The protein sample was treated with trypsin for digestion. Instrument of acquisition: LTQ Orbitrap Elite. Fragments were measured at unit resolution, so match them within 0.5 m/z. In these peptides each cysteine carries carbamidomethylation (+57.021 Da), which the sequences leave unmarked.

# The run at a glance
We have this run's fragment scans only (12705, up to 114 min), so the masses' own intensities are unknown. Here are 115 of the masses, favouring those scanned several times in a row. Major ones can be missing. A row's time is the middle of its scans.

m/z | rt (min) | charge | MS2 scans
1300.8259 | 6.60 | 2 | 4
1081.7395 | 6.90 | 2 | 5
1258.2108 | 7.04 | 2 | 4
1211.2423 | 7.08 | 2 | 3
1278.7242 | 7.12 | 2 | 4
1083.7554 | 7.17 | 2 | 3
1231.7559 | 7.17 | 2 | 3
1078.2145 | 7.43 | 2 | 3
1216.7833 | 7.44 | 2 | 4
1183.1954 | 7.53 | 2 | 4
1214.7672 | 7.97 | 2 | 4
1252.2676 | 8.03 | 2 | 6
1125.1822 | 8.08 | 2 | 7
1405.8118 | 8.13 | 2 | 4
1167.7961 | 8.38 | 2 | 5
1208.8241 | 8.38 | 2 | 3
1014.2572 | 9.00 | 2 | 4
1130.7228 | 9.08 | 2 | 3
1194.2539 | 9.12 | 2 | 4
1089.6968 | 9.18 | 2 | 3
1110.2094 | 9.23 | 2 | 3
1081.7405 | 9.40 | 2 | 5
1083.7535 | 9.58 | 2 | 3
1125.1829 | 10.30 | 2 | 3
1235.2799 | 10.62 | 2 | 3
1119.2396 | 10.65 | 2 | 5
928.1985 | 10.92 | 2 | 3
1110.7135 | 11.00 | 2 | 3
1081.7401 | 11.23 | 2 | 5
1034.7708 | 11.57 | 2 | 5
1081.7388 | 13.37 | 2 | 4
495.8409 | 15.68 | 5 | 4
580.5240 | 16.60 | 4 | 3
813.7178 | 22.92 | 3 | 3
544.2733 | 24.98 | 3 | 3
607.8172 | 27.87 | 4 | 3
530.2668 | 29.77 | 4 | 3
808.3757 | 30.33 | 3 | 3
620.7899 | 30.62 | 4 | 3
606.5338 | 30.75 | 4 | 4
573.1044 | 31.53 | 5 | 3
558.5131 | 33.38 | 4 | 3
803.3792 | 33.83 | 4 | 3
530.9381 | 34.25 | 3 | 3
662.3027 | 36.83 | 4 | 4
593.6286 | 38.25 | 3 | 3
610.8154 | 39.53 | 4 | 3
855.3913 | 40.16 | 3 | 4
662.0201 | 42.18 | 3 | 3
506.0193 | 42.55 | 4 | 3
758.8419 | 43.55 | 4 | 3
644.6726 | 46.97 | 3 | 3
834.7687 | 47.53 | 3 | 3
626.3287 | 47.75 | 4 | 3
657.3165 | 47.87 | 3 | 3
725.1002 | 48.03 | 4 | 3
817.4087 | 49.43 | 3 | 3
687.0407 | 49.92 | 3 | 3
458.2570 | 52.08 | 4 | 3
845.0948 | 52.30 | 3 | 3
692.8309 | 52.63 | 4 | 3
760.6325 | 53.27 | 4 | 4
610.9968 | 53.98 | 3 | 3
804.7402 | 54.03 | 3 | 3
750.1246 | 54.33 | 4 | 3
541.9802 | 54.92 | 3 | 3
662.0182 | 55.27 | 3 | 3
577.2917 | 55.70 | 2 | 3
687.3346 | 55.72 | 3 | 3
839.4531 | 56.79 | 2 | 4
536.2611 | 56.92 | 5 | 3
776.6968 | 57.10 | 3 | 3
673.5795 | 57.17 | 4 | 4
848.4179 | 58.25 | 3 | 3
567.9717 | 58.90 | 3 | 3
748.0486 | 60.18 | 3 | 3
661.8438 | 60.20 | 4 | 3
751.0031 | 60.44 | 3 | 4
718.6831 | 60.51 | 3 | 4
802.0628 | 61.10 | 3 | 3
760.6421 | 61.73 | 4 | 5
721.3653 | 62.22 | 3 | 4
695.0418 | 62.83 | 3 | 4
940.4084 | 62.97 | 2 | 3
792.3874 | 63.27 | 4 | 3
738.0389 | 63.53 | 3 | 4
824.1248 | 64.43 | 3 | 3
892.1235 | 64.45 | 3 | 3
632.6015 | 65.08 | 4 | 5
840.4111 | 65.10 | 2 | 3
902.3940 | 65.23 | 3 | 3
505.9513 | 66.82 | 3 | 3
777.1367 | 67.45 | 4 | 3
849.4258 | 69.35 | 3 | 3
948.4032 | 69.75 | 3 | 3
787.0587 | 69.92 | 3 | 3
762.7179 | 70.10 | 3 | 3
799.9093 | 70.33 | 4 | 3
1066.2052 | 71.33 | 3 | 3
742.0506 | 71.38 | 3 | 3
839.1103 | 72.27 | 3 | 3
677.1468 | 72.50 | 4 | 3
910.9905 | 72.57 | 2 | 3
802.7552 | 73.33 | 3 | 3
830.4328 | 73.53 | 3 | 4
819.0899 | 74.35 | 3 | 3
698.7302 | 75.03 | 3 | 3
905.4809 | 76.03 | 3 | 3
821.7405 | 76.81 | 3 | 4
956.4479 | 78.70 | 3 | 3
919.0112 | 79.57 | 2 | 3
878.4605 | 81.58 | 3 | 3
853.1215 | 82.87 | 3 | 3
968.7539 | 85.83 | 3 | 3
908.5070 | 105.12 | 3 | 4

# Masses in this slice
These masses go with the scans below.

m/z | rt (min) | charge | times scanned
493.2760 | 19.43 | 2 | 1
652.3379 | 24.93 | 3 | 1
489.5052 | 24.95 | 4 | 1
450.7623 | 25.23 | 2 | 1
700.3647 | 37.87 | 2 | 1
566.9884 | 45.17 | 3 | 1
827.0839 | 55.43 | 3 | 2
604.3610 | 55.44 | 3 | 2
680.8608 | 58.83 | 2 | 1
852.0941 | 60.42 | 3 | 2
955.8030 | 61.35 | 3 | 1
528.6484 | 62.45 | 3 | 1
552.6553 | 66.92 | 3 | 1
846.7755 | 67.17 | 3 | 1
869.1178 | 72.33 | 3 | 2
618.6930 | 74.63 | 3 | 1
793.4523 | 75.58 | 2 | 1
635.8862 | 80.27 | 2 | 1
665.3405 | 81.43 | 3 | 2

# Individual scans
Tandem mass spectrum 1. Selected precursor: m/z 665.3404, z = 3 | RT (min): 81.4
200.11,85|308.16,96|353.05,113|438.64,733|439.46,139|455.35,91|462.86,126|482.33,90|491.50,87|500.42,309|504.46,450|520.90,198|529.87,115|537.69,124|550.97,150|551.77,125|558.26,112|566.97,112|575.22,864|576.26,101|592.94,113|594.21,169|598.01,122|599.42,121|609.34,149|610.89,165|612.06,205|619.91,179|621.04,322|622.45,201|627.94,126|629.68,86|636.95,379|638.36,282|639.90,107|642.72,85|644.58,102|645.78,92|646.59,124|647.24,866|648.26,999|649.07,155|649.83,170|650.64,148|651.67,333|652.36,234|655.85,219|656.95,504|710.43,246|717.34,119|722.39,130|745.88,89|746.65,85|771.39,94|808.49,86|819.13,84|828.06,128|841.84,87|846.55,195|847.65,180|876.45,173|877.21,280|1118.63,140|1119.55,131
Proposed sequence: ILIDPFFTGNPGFAGQDGK
Reliability: strong
Peak annotations:
438.64,y9(2+)
455.35,b4
504.46,y5
550.97,b10-18(2+)
558.26,y6-17
575.22,y6
576.26,y6+i
636.95,b12(2+)
648.26,y13(2+)
710.43,b13(2+)
722.39,y7
745.88,b14(2+)
828.06,y16(2+)
846.55,b7
876.45,y9
1118.63,b10

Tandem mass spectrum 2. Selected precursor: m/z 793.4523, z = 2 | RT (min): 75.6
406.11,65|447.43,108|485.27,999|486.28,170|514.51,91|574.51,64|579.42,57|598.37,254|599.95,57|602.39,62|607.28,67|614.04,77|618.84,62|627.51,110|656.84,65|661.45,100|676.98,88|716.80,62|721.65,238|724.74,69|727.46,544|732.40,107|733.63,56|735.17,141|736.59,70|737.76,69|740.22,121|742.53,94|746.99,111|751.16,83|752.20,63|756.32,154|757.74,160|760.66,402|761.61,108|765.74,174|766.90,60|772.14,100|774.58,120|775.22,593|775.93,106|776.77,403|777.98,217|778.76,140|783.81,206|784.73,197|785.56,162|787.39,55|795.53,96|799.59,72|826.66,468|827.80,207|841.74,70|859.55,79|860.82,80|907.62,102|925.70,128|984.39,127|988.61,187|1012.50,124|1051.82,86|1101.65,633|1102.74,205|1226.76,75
Proposed sequence: FVIVDSVVELPNVR
Reliability: very strong
Peak annotations:
485.27,y4
486.28,y4+i
574.51,b5
598.37,y5
614.04,y11(2+)
661.45,b6
727.46,y6
742.53,b7-18
760.66,b7
761.61,b7+i
826.66,y7
827.80,y7+i
859.55,b8
907.62,y8-18
925.70,y8
988.61,b9
1012.50,y9
1101.65,b10
1102.74,b10+i
1226.76,y11

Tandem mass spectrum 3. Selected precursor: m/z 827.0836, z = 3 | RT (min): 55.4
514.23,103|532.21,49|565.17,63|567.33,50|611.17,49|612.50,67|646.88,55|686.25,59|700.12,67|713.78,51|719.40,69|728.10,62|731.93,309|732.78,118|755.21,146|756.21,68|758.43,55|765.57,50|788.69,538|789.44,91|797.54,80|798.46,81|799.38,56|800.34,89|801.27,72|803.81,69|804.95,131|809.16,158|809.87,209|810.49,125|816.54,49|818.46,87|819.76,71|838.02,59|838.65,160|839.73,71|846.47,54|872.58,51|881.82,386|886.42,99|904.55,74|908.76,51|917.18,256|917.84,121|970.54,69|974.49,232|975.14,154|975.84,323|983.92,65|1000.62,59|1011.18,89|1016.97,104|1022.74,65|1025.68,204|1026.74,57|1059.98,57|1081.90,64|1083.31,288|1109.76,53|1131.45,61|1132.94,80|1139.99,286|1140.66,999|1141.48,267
Proposed sequence: SLDDTDASVINTNYATAAGLNPKK
Reliability: strong
Peak annotations:
514.23,b5-18
532.21,b5
731.93,y14(2+)
755.21,b14(2+)
788.69,y15(2+)
798.46,y8
838.02,y16(2+)
881.82,y17(2+)
886.42,b9-18
917.18,y18(2+)
970.54,y10
974.49,y19(2+)
1131.45,b11
1139.99,y22(2+)

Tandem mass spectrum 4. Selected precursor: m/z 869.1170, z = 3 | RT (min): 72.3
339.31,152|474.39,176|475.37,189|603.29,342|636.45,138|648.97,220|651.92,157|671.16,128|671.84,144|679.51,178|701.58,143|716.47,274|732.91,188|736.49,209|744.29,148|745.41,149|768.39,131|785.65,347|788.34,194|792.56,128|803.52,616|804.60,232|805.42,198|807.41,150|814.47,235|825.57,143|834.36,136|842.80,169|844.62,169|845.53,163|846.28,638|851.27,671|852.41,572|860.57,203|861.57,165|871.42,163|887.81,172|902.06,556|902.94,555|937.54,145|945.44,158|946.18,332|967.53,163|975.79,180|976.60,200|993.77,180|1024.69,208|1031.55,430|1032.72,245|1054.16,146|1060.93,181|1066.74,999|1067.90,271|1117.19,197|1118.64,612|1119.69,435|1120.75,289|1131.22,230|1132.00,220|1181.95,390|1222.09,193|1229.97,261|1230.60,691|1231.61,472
Proposed sequence: AYVDNGNKLAAEAGLSDLSLEEVVK
Reliability: very strong
Peak annotations:
474.39,y4
603.29,y5
716.47,y6
803.52,y7
804.60,y7+i
902.06,b18(2+)
945.44,b19(2+)
993.77,y19(2+)
1031.55,y9
1032.72,y9+i
1066.74,b21(2+)
1118.64,y10
1119.69,y10+i
1131.22,b22(2+)
1230.60,b24(2+)

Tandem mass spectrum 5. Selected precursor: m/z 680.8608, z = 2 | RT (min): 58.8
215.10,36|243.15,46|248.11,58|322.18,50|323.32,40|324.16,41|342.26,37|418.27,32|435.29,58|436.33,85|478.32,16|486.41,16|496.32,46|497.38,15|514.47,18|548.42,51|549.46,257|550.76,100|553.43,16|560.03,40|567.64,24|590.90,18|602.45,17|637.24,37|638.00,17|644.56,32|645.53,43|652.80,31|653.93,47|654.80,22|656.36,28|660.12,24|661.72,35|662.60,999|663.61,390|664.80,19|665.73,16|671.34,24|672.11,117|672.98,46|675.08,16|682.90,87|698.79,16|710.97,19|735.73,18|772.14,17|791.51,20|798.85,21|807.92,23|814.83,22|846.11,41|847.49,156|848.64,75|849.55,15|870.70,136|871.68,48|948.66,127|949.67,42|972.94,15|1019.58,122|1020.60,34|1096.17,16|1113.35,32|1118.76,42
Proposed sequence: ELVATGDWAGITK
Reliability: very strong
Peak annotations:
215.10,a2
243.15,b2
248.11,y2
324.16,b3-18
342.26,b3
418.27,y4
496.32,b5-18
497.38,b5-18+i
550.76,y11-18(2+)
560.03,y11(2+)
672.11,precursor-18(2+)
847.49,y8
848.64,y8+i
948.66,y9
949.67,y9+i
1019.58,y10
1020.60,y10+i
1118.76,y11

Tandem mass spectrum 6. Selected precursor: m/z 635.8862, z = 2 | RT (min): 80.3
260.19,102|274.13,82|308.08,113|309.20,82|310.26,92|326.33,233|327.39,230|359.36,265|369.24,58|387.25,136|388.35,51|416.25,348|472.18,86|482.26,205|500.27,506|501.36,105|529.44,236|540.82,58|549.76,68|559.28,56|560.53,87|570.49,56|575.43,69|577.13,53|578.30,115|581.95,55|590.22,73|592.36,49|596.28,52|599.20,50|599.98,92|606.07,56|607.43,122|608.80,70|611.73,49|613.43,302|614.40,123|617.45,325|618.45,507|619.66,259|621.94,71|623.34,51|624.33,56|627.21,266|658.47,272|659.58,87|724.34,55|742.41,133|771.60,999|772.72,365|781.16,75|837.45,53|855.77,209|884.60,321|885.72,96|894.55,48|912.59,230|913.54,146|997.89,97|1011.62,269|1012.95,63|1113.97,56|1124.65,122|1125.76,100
Proposed sequence: SADLLLEIGVIK
Reliability: very strong
Peak annotations:
260.19,y2
274.13,b3
359.36,y3
369.24,b4-18
387.25,b4
388.35,b4+i
416.25,y4
482.26,b5-18
500.27,b5
501.36,b5+i
529.44,y5
592.36,y11(2+)
613.43,b6
614.40,b6+i
627.21,precursor-18(2+)
658.47,y6
659.58,y6+i
742.41,b7
771.60,y7
772.72,y7+i
837.45,b8-18
884.60,y8
885.72,y8+i
894.55,b9-18
912.59,b9
913.54,b9+i
1011.62,b10
1124.65,b11
1125.76,b11+i

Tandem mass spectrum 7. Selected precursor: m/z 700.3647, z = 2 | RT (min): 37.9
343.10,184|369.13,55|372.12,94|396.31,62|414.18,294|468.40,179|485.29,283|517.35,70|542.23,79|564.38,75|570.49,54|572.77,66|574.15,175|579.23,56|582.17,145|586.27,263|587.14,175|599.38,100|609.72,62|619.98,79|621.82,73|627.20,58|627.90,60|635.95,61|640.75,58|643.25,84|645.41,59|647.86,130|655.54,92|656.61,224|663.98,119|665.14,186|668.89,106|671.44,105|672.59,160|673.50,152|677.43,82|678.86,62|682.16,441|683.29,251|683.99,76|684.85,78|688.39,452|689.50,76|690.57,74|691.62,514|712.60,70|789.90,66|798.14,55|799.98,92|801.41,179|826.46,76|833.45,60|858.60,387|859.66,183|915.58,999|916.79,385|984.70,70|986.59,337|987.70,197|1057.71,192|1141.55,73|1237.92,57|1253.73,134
Proposed sequence: DINAAGGINGEQIK
Reliability: very strong
Peak annotations:
343.10,b3
396.31,b4-18
414.18,b4
468.40,b5-17
485.29,b5
517.35,y4
542.23,b6
574.15,y5
582.17,b7-17
586.27,y12(2+)
599.38,b7
643.25,y13(2+)
671.44,y6-17
688.39,y6
689.50,y6+i
691.62,precursor-18(2+)
712.60,b8
801.41,y7
826.46,b9
858.60,y8
859.66,y8+i
915.58,y9
986.59,y10
987.70,y10+i
1057.71,y11
1253.73,b13

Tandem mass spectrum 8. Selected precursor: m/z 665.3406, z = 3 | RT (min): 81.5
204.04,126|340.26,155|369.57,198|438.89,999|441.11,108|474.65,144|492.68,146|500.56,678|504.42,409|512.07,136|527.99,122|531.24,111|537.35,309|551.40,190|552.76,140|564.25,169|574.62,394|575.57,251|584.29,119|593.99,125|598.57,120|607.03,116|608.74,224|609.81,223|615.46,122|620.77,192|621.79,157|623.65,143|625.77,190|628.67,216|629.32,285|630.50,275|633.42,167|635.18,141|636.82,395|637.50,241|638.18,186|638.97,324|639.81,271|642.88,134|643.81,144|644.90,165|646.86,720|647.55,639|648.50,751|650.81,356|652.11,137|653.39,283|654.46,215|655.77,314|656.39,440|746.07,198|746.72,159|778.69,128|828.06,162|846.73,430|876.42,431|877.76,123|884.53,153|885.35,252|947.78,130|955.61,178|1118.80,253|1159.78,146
The same precursor as scan 1 and at about the same time. The peaks in common include that scan's b10, b12(2+), b14(2+), y5, y9, y9(2+), y13(2+) and y16(2+).
Proposed sequence: ILIDPFFTGNPGFAGQDGK
Reliability: very strong
Peak annotations:
340.26,b3
438.89,y9(2+)
504.42,y5
608.74,b11(2+)
636.82,b12(2+)
648.50,y13(2+)
746.07,b14(2+)
828.06,y16(2+)
846.73,b7
876.42,y9
884.53,y17(2+)
947.78,b8
1118.80,b10

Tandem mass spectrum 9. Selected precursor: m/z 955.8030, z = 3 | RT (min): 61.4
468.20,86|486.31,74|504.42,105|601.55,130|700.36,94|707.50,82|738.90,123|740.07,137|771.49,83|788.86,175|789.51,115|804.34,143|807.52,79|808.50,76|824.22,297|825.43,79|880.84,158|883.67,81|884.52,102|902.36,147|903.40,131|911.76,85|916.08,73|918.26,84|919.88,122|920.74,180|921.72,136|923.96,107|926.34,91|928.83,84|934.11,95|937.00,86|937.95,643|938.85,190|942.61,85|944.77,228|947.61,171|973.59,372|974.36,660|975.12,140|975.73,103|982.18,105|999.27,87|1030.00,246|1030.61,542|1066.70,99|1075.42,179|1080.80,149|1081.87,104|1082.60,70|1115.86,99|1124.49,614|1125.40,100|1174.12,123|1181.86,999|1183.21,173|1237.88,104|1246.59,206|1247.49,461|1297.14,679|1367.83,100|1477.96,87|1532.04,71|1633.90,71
Proposed sequence: SGETEDSTIADLAVATNCGQIKTGSLAR
Reliability: very strong
Peak annotations:
738.90,y14(2+)
788.86,y15(2+)
807.52,b8
824.22,y16(2+)
880.84,y17(2+)
902.36,b9-18
937.95,y18(2+)
973.59,y9
1030.00,y20(2+)
1030.61,y10
1080.80,y21(2+)
1124.49,y22(2+)
1181.86,y23(2+)
1246.59,y24(2+)
1297.14,y25(2+)

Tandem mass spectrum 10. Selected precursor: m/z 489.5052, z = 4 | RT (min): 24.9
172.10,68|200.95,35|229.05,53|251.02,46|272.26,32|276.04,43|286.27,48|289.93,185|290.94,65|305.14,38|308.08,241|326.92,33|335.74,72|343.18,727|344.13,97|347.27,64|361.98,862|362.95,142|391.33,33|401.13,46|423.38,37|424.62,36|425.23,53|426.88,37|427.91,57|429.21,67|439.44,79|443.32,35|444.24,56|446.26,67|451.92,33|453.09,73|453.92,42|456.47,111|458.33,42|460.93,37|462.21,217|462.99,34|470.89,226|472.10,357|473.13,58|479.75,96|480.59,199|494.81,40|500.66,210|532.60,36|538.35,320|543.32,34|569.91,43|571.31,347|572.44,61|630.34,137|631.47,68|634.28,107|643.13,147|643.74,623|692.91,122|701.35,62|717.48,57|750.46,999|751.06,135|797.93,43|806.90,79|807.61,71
Proposed sequence: EASKGRNPSTGAEVDIPAR
Reliability: strong
Peak annotations:
200.95,b2
343.18,y3
500.66,b15(3+)
538.35,b16(3+)
543.32,b11(2+)
571.31,y5
572.44,y5+i
634.28,b13-18(2+)
643.74,b13(2+)
692.91,b14(2+)
750.46,b15(2+)
806.90,b16(2+)

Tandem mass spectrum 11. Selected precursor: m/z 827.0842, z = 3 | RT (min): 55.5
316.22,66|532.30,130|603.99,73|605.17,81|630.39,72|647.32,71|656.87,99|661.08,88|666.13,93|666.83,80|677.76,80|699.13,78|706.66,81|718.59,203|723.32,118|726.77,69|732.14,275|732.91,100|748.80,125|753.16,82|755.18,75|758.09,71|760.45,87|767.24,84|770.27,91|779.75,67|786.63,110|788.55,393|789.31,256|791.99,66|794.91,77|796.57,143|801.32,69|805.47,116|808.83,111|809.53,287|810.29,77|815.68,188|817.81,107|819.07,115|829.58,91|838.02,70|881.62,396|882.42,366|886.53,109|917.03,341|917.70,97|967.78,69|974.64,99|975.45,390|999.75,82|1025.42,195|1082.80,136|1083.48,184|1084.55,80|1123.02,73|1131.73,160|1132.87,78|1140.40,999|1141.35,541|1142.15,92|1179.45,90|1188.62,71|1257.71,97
The same precursor as scan 3 and at about the same time. The peaks in common include scan 3's b11, y14(2+), y15(2+), y16(2+), y17(2+), y18(2+), y19(2+) and y22(2+).
Proposed sequence: SLDDTDASVINTNYATAAGLNPKK
Reliability: strong
Peak annotations:
316.22,b3
532.30,b5
647.32,b6
718.59,b7
732.14,y14(2+)
779.75,y15-18(2+)
788.55,y15(2+)
805.47,b8
838.02,y16(2+)
881.62,y17(2+)
886.53,b9-18
917.03,y18(2+)
974.64,y19(2+)
1025.42,y20(2+)
1082.80,y21(2+)
1131.73,b11
1132.87,b11+i
1140.40,y22(2+)

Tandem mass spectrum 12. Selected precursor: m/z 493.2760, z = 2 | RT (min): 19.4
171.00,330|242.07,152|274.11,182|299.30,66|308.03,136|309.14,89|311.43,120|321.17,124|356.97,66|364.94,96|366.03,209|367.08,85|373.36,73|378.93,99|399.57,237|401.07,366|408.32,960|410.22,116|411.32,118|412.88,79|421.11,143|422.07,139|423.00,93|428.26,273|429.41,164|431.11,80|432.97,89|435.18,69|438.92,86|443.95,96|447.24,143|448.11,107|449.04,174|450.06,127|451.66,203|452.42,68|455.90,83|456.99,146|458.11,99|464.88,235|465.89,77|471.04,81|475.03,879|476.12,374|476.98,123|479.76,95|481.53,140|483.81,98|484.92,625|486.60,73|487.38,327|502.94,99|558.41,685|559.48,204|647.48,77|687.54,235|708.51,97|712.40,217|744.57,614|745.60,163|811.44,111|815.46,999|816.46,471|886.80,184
Proposed sequence: VAAGEANVVR
Reliability: very strong
Peak annotations:
171.00,b2
242.07,b3
274.11,y2
299.30,b4
373.36,y3
408.32,y8(2+)
410.22,b5-18
428.26,b5
443.95,y9(2+)
487.38,y4
558.41,y5
559.48,y5+i
687.54,y6
712.40,b8
744.57,y7
745.60,y7+i
811.44,b9
815.46,y8
816.46,y8+i

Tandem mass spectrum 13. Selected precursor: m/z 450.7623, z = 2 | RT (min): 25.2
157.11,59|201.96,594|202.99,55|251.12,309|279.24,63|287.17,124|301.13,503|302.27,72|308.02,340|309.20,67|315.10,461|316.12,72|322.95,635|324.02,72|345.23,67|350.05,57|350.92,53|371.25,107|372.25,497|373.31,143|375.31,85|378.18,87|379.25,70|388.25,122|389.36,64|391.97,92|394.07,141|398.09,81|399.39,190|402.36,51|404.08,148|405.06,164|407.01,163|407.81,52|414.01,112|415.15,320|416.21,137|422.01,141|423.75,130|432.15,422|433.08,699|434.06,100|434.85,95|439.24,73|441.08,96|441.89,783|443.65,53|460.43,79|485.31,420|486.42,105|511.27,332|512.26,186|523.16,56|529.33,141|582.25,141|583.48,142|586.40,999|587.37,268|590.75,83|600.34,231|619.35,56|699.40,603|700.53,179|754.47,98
Proposed sequence: SNITIAPGK
Reliability: very strong
Peak annotations:
201.96,b2
287.17,a3
301.13,y3
315.10,b3
372.25,y4
373.31,y4+i
388.25,a4
441.89,precursor-18(2+)
485.31,y5
486.42,y5+i
511.27,b5-18
529.33,b5
582.25,b6-18
586.40,y6
587.37,y6+i
600.34,b6
699.40,y7
700.53,y7+i
754.47,b8

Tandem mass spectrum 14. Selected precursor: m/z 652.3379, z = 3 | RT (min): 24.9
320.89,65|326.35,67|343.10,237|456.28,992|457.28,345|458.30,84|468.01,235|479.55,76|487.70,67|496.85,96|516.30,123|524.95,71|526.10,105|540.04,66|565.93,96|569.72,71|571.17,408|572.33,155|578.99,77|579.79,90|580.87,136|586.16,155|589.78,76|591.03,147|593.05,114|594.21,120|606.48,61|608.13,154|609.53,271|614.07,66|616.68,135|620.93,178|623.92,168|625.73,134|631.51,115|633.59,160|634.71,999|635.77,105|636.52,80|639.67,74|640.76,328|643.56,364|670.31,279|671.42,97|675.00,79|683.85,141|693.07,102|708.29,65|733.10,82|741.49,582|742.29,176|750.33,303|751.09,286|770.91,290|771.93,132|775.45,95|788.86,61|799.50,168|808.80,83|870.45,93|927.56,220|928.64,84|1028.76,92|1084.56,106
Same neutral mass as scan 10, at another charge and at about the same time. The peaks in common include that scan's b13(2+), b14(2+), b15(2+), y3 and y5.
Proposed sequence: EASKGRNPSTGAEVDIPAR
Reliability: very strong
Peak annotations:
343.10,y3
456.28,y4
457.28,y4+i
569.72,b12-18(2+)
571.17,y5
572.33,y5+i
578.99,b12(2+)
609.53,y18(3+)
643.56,b13(2+)
670.31,y6
671.42,y6+i
683.85,b14-18(2+)
693.07,b14(2+)
741.49,b15-18(2+) or y14(2+)
750.33,b15(2+)
799.50,y7
870.45,y8
927.56,y9 or b9

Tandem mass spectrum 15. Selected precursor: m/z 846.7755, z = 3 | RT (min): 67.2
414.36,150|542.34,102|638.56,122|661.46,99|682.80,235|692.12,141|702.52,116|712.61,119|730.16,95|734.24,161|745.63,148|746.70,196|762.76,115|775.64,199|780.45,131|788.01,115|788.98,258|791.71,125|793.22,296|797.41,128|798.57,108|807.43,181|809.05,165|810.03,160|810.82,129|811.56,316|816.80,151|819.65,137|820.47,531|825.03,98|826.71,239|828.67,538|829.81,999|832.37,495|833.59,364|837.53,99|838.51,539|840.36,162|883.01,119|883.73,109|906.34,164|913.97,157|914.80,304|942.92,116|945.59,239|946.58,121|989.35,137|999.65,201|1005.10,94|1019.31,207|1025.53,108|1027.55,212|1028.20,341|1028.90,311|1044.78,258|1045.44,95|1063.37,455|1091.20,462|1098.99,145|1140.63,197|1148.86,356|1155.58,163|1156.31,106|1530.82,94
Compared with scan 7, the neutral mass is about 1138.59 Da heavier. Shared peaks include that scan's b4, b6, b8 and b9.
Proposed sequence: DINAAGGINGEQIKIVLGDDVSDPK
Reliability: very strong
Peak annotations:
414.36,b4
542.34,b6
712.61,b8
775.64,y7
826.71,b9
828.67,y15(2+)
832.37,y8
883.73,b10
945.59,y9
946.58,y9+i
1027.55,y20(2+) or y10-17
1044.78,y10
1063.37,y21(2+)
1098.99,y22(2+)
1140.63,b12

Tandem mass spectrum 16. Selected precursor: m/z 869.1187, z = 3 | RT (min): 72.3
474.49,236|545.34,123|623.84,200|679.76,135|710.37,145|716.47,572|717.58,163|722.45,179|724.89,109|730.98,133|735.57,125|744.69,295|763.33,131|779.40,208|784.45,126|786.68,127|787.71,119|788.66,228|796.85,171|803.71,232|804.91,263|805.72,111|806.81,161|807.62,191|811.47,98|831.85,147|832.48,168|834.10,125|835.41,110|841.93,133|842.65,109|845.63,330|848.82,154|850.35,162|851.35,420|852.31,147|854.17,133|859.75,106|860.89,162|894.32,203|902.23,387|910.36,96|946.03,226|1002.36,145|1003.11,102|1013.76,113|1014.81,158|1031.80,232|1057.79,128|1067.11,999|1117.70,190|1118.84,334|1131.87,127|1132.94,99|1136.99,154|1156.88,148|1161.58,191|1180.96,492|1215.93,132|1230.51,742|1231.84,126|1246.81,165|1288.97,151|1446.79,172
Same precursor as scan 4 and at about the same time. Shared peaks include scan 4's b18(2+), b24(2+), y4, y6, y7, y9 and y10.
Proposed sequence: AYVDNGNKLAAEAGLSDLSLEEVVK
Reliability: very strong
Peak annotations:
474.49,y4
545.34,b5-18
716.47,y6
717.58,y6+i
744.69,b15(2+)
803.71,y7
902.23,b18(2+)
1002.36,b20(2+)
1031.80,y9
1117.70,b11
1118.84,y10
1136.99,y22(2+)
1180.96,b23(2+)
1230.51,b24(2+)
1231.84,y11
1246.81,b12
1288.97,y12

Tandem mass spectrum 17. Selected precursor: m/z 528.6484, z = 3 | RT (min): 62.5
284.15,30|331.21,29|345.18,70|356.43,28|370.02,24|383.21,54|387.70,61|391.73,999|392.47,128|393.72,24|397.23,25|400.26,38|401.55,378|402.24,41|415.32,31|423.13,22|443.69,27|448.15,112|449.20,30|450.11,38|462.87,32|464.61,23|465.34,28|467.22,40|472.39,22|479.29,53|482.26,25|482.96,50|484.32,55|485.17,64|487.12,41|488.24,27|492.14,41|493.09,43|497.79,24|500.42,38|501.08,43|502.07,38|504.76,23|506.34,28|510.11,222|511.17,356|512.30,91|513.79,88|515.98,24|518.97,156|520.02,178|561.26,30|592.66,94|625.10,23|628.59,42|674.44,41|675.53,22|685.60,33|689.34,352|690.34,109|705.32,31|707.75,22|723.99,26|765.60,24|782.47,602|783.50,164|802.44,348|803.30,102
Proposed sequence: KFGGEAVIPGNIILR
Reliability: very strong
Peak annotations:
391.73,y7(2+)
401.55,b8(2+)
448.15,y8(2+)
497.79,y9(2+)
592.66,b12(2+)
689.34,b7
690.34,b7+i
782.47,y7
783.50,y7+i
802.44,b8
803.30,b8+i

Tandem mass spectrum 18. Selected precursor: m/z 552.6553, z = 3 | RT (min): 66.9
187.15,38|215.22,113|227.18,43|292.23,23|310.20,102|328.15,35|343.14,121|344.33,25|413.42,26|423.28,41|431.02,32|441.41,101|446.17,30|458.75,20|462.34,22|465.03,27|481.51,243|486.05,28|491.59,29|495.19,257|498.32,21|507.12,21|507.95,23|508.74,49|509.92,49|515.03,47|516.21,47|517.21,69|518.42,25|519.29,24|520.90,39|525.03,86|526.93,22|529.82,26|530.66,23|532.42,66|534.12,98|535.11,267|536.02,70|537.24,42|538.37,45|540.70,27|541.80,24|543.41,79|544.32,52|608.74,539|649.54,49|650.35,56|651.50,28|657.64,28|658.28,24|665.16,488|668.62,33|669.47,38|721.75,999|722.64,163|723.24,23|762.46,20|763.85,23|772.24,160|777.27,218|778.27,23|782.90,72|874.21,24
Proposed sequence: LTIINLPSFKADPAR
Reliability: very strong
Peak annotations:
187.15,a2
215.22,b2
310.20,b3-18
328.15,b3
343.14,y3
441.41,b4
481.51,y13(3+)
495.19,y9(2+)
608.74,y11(2+)
665.16,y12(2+)
668.62,b6
721.75,y13(2+)
772.24,y14(2+)

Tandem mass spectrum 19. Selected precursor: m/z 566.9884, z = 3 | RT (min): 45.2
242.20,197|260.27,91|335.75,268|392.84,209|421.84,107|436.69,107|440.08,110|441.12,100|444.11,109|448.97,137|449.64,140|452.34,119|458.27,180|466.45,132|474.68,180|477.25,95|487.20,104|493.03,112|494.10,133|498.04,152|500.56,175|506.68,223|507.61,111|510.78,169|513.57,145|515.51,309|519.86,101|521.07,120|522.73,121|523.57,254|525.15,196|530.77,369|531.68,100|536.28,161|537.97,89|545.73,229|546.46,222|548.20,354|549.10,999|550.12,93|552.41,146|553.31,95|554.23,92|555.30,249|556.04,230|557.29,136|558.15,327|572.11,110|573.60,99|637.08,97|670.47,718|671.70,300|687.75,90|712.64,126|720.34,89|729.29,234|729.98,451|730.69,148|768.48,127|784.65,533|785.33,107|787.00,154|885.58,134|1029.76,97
Proposed sequence: LKPVDCTTNPTIVLK
Reliability: very strong
Peak annotations:
242.20,b2
260.27,y2
392.84,y7(2+)
458.27,b8(2+)
494.10,y9(2+)
515.51,b9(2+)
536.28,b5-17
573.60,y5 or y10(2+)
670.47,y6
720.34,b13(2+) or y13-18(2+)
784.65,y7
885.58,y8

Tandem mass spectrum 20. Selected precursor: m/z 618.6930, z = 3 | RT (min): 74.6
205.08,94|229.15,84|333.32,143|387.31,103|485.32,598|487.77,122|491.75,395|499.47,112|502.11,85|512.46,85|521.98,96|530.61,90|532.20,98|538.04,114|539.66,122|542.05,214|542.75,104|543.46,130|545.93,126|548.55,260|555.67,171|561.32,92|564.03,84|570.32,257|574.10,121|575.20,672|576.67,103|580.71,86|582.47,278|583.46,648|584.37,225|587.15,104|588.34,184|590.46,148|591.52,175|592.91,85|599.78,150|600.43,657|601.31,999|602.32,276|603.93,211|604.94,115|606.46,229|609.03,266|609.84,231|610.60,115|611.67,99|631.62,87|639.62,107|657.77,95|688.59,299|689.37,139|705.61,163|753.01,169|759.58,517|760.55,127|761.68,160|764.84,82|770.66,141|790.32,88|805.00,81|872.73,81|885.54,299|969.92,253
Proposed sequence: KGDVVASIDPLALELSVK
Reliability: very strong
Peak annotations:
333.32,y3
485.32,y9(2+)
491.75,b10(2+)
499.47,b5
548.55,b11(2+)
570.32,b6
575.20,y5 or b12-18(2+)
599.78,y11(2+)
688.59,y6
759.58,y7
760.55,y7+i
761.68,b15(2+)
770.66,b8
805.00,b16(2+)
872.73,y8
885.54,b9

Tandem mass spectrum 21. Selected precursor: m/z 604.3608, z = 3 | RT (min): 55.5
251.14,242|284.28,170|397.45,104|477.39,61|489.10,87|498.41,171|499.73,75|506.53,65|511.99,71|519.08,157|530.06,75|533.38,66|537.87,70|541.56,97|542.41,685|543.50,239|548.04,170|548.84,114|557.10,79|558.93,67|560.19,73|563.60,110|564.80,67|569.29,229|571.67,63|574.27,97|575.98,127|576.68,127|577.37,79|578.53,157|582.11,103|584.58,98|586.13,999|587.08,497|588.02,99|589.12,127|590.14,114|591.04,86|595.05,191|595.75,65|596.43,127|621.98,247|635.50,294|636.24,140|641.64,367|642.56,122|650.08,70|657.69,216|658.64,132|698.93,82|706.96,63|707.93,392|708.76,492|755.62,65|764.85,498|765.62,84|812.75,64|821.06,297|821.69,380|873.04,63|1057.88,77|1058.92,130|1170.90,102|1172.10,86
Proposed sequence: GILITASDTKGIVPAVQK
Reliability: very strong
Peak annotations:
284.28,b3
397.45,b4
498.41,b5
511.99,y10-18(2+)
542.41,y5
543.50,y5+i
548.04,y16(3+)
569.29,b6 or y11-18(2+)
578.53,y11(2+)
586.13,b12(2+)
621.98,y12(2+)
635.50,b13(2+)
641.64,y6
642.56,y6+i
657.69,y13(2+)
698.93,y14-18(2+)
707.93,y14(2+)
755.62,y15-18(2+)
764.85,y15(2+)
821.06,y16(2+)

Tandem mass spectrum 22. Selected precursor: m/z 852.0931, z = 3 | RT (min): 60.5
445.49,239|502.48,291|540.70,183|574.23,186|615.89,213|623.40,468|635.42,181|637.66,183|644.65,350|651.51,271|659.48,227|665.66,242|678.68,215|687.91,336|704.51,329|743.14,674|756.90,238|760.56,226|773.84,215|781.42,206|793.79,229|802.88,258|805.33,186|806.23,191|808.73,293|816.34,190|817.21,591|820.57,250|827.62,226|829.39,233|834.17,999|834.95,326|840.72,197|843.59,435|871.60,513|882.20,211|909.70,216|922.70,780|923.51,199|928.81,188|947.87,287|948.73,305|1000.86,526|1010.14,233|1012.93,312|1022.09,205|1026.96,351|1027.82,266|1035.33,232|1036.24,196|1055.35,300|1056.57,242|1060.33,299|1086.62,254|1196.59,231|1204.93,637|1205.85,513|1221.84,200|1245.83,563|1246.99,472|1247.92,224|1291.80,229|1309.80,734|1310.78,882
Proposed sequence: IACVSQGSNYTQPLIEQYGAQVK
Reliability: strong
Peak annotations:
445.49,y4
502.48,y5
623.40,y11(2+)
659.48,b6
665.66,y6
760.56,b14(2+)
793.79,y7
817.21,b15(2+)
922.70,y8
923.51,y8+i
948.73,y17(2+)
1012.93,y18(2+)
1026.96,b18(2+)
1204.93,b22(2+)
1245.83,y11
1246.99,y11+i
1309.80,b12

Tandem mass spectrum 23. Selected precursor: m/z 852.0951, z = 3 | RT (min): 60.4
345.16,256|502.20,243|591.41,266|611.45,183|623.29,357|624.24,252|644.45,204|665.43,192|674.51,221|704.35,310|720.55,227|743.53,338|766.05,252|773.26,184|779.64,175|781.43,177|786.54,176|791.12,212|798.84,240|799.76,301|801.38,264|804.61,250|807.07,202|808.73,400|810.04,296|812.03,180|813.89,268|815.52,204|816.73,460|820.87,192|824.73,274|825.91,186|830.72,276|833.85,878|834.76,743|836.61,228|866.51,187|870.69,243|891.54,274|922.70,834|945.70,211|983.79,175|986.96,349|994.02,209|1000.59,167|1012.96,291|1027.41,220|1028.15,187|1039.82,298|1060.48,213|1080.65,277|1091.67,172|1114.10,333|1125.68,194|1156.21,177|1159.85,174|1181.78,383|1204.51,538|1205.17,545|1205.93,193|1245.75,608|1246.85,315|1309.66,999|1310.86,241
The same precursor as scan 22 and at about the same time. The peaks in common include scan 22's b12, b18(2+), b22(2+), y6, y8, y11, y11(2+) and y18(2+).
Proposed sequence: IACVSQGSNYTQPLIEQYGAQVK
Reliability: strong
Peak annotations:
345.16,b3
591.41,b11(2+)
623.29,y11(2+)
665.43,y6
786.54,b8-17
922.70,y8
945.70,b17(2+)
1012.96,y18(2+)
1027.41,b18(2+)
1080.65,b10
1181.78,b11
1204.51,b22(2+)
1245.75,y11
1246.85,y11+i
1309.66,b12

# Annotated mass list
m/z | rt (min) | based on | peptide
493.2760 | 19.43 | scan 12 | VAAGEANVVR
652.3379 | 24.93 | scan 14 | EASKGRNPSTGAEVDIPAR
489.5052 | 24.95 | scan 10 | EASKGRNPSTGAEVDIPAR
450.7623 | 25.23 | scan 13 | SNITIAPGK
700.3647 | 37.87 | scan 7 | DINAAGGINGEQIK
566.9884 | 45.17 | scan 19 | LKPVDCTTNPTIVLK
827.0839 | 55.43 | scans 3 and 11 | SLDDTDASVINTNYATAAGLNPKK
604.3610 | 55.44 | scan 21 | GILITASDTKGIVPAVQK
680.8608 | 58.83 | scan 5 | ELVATGDWAGITK
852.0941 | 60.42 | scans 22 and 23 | IACVSQGSNYTQPLIEQYGAQVK
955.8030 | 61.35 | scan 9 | SGETEDSTIADLAVATNCGQIKTGSLAR
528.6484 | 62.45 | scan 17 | KFGGEAVIPGNIILR
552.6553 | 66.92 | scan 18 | LTIINLPSFKADPAR
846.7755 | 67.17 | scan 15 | DINAAGGINGEQIKIVLGDDVSDPK
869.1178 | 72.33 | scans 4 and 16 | AYVDNGNKLAAEAGLSDLSLEEVVK
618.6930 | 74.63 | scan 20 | KGDVVASIDPLALELSVK
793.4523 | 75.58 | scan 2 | FVIVDSVVELPNVR
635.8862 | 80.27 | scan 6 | SADLLLEIGVIK
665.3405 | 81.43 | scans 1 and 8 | ILIDPFFTGNPGFAGQDGK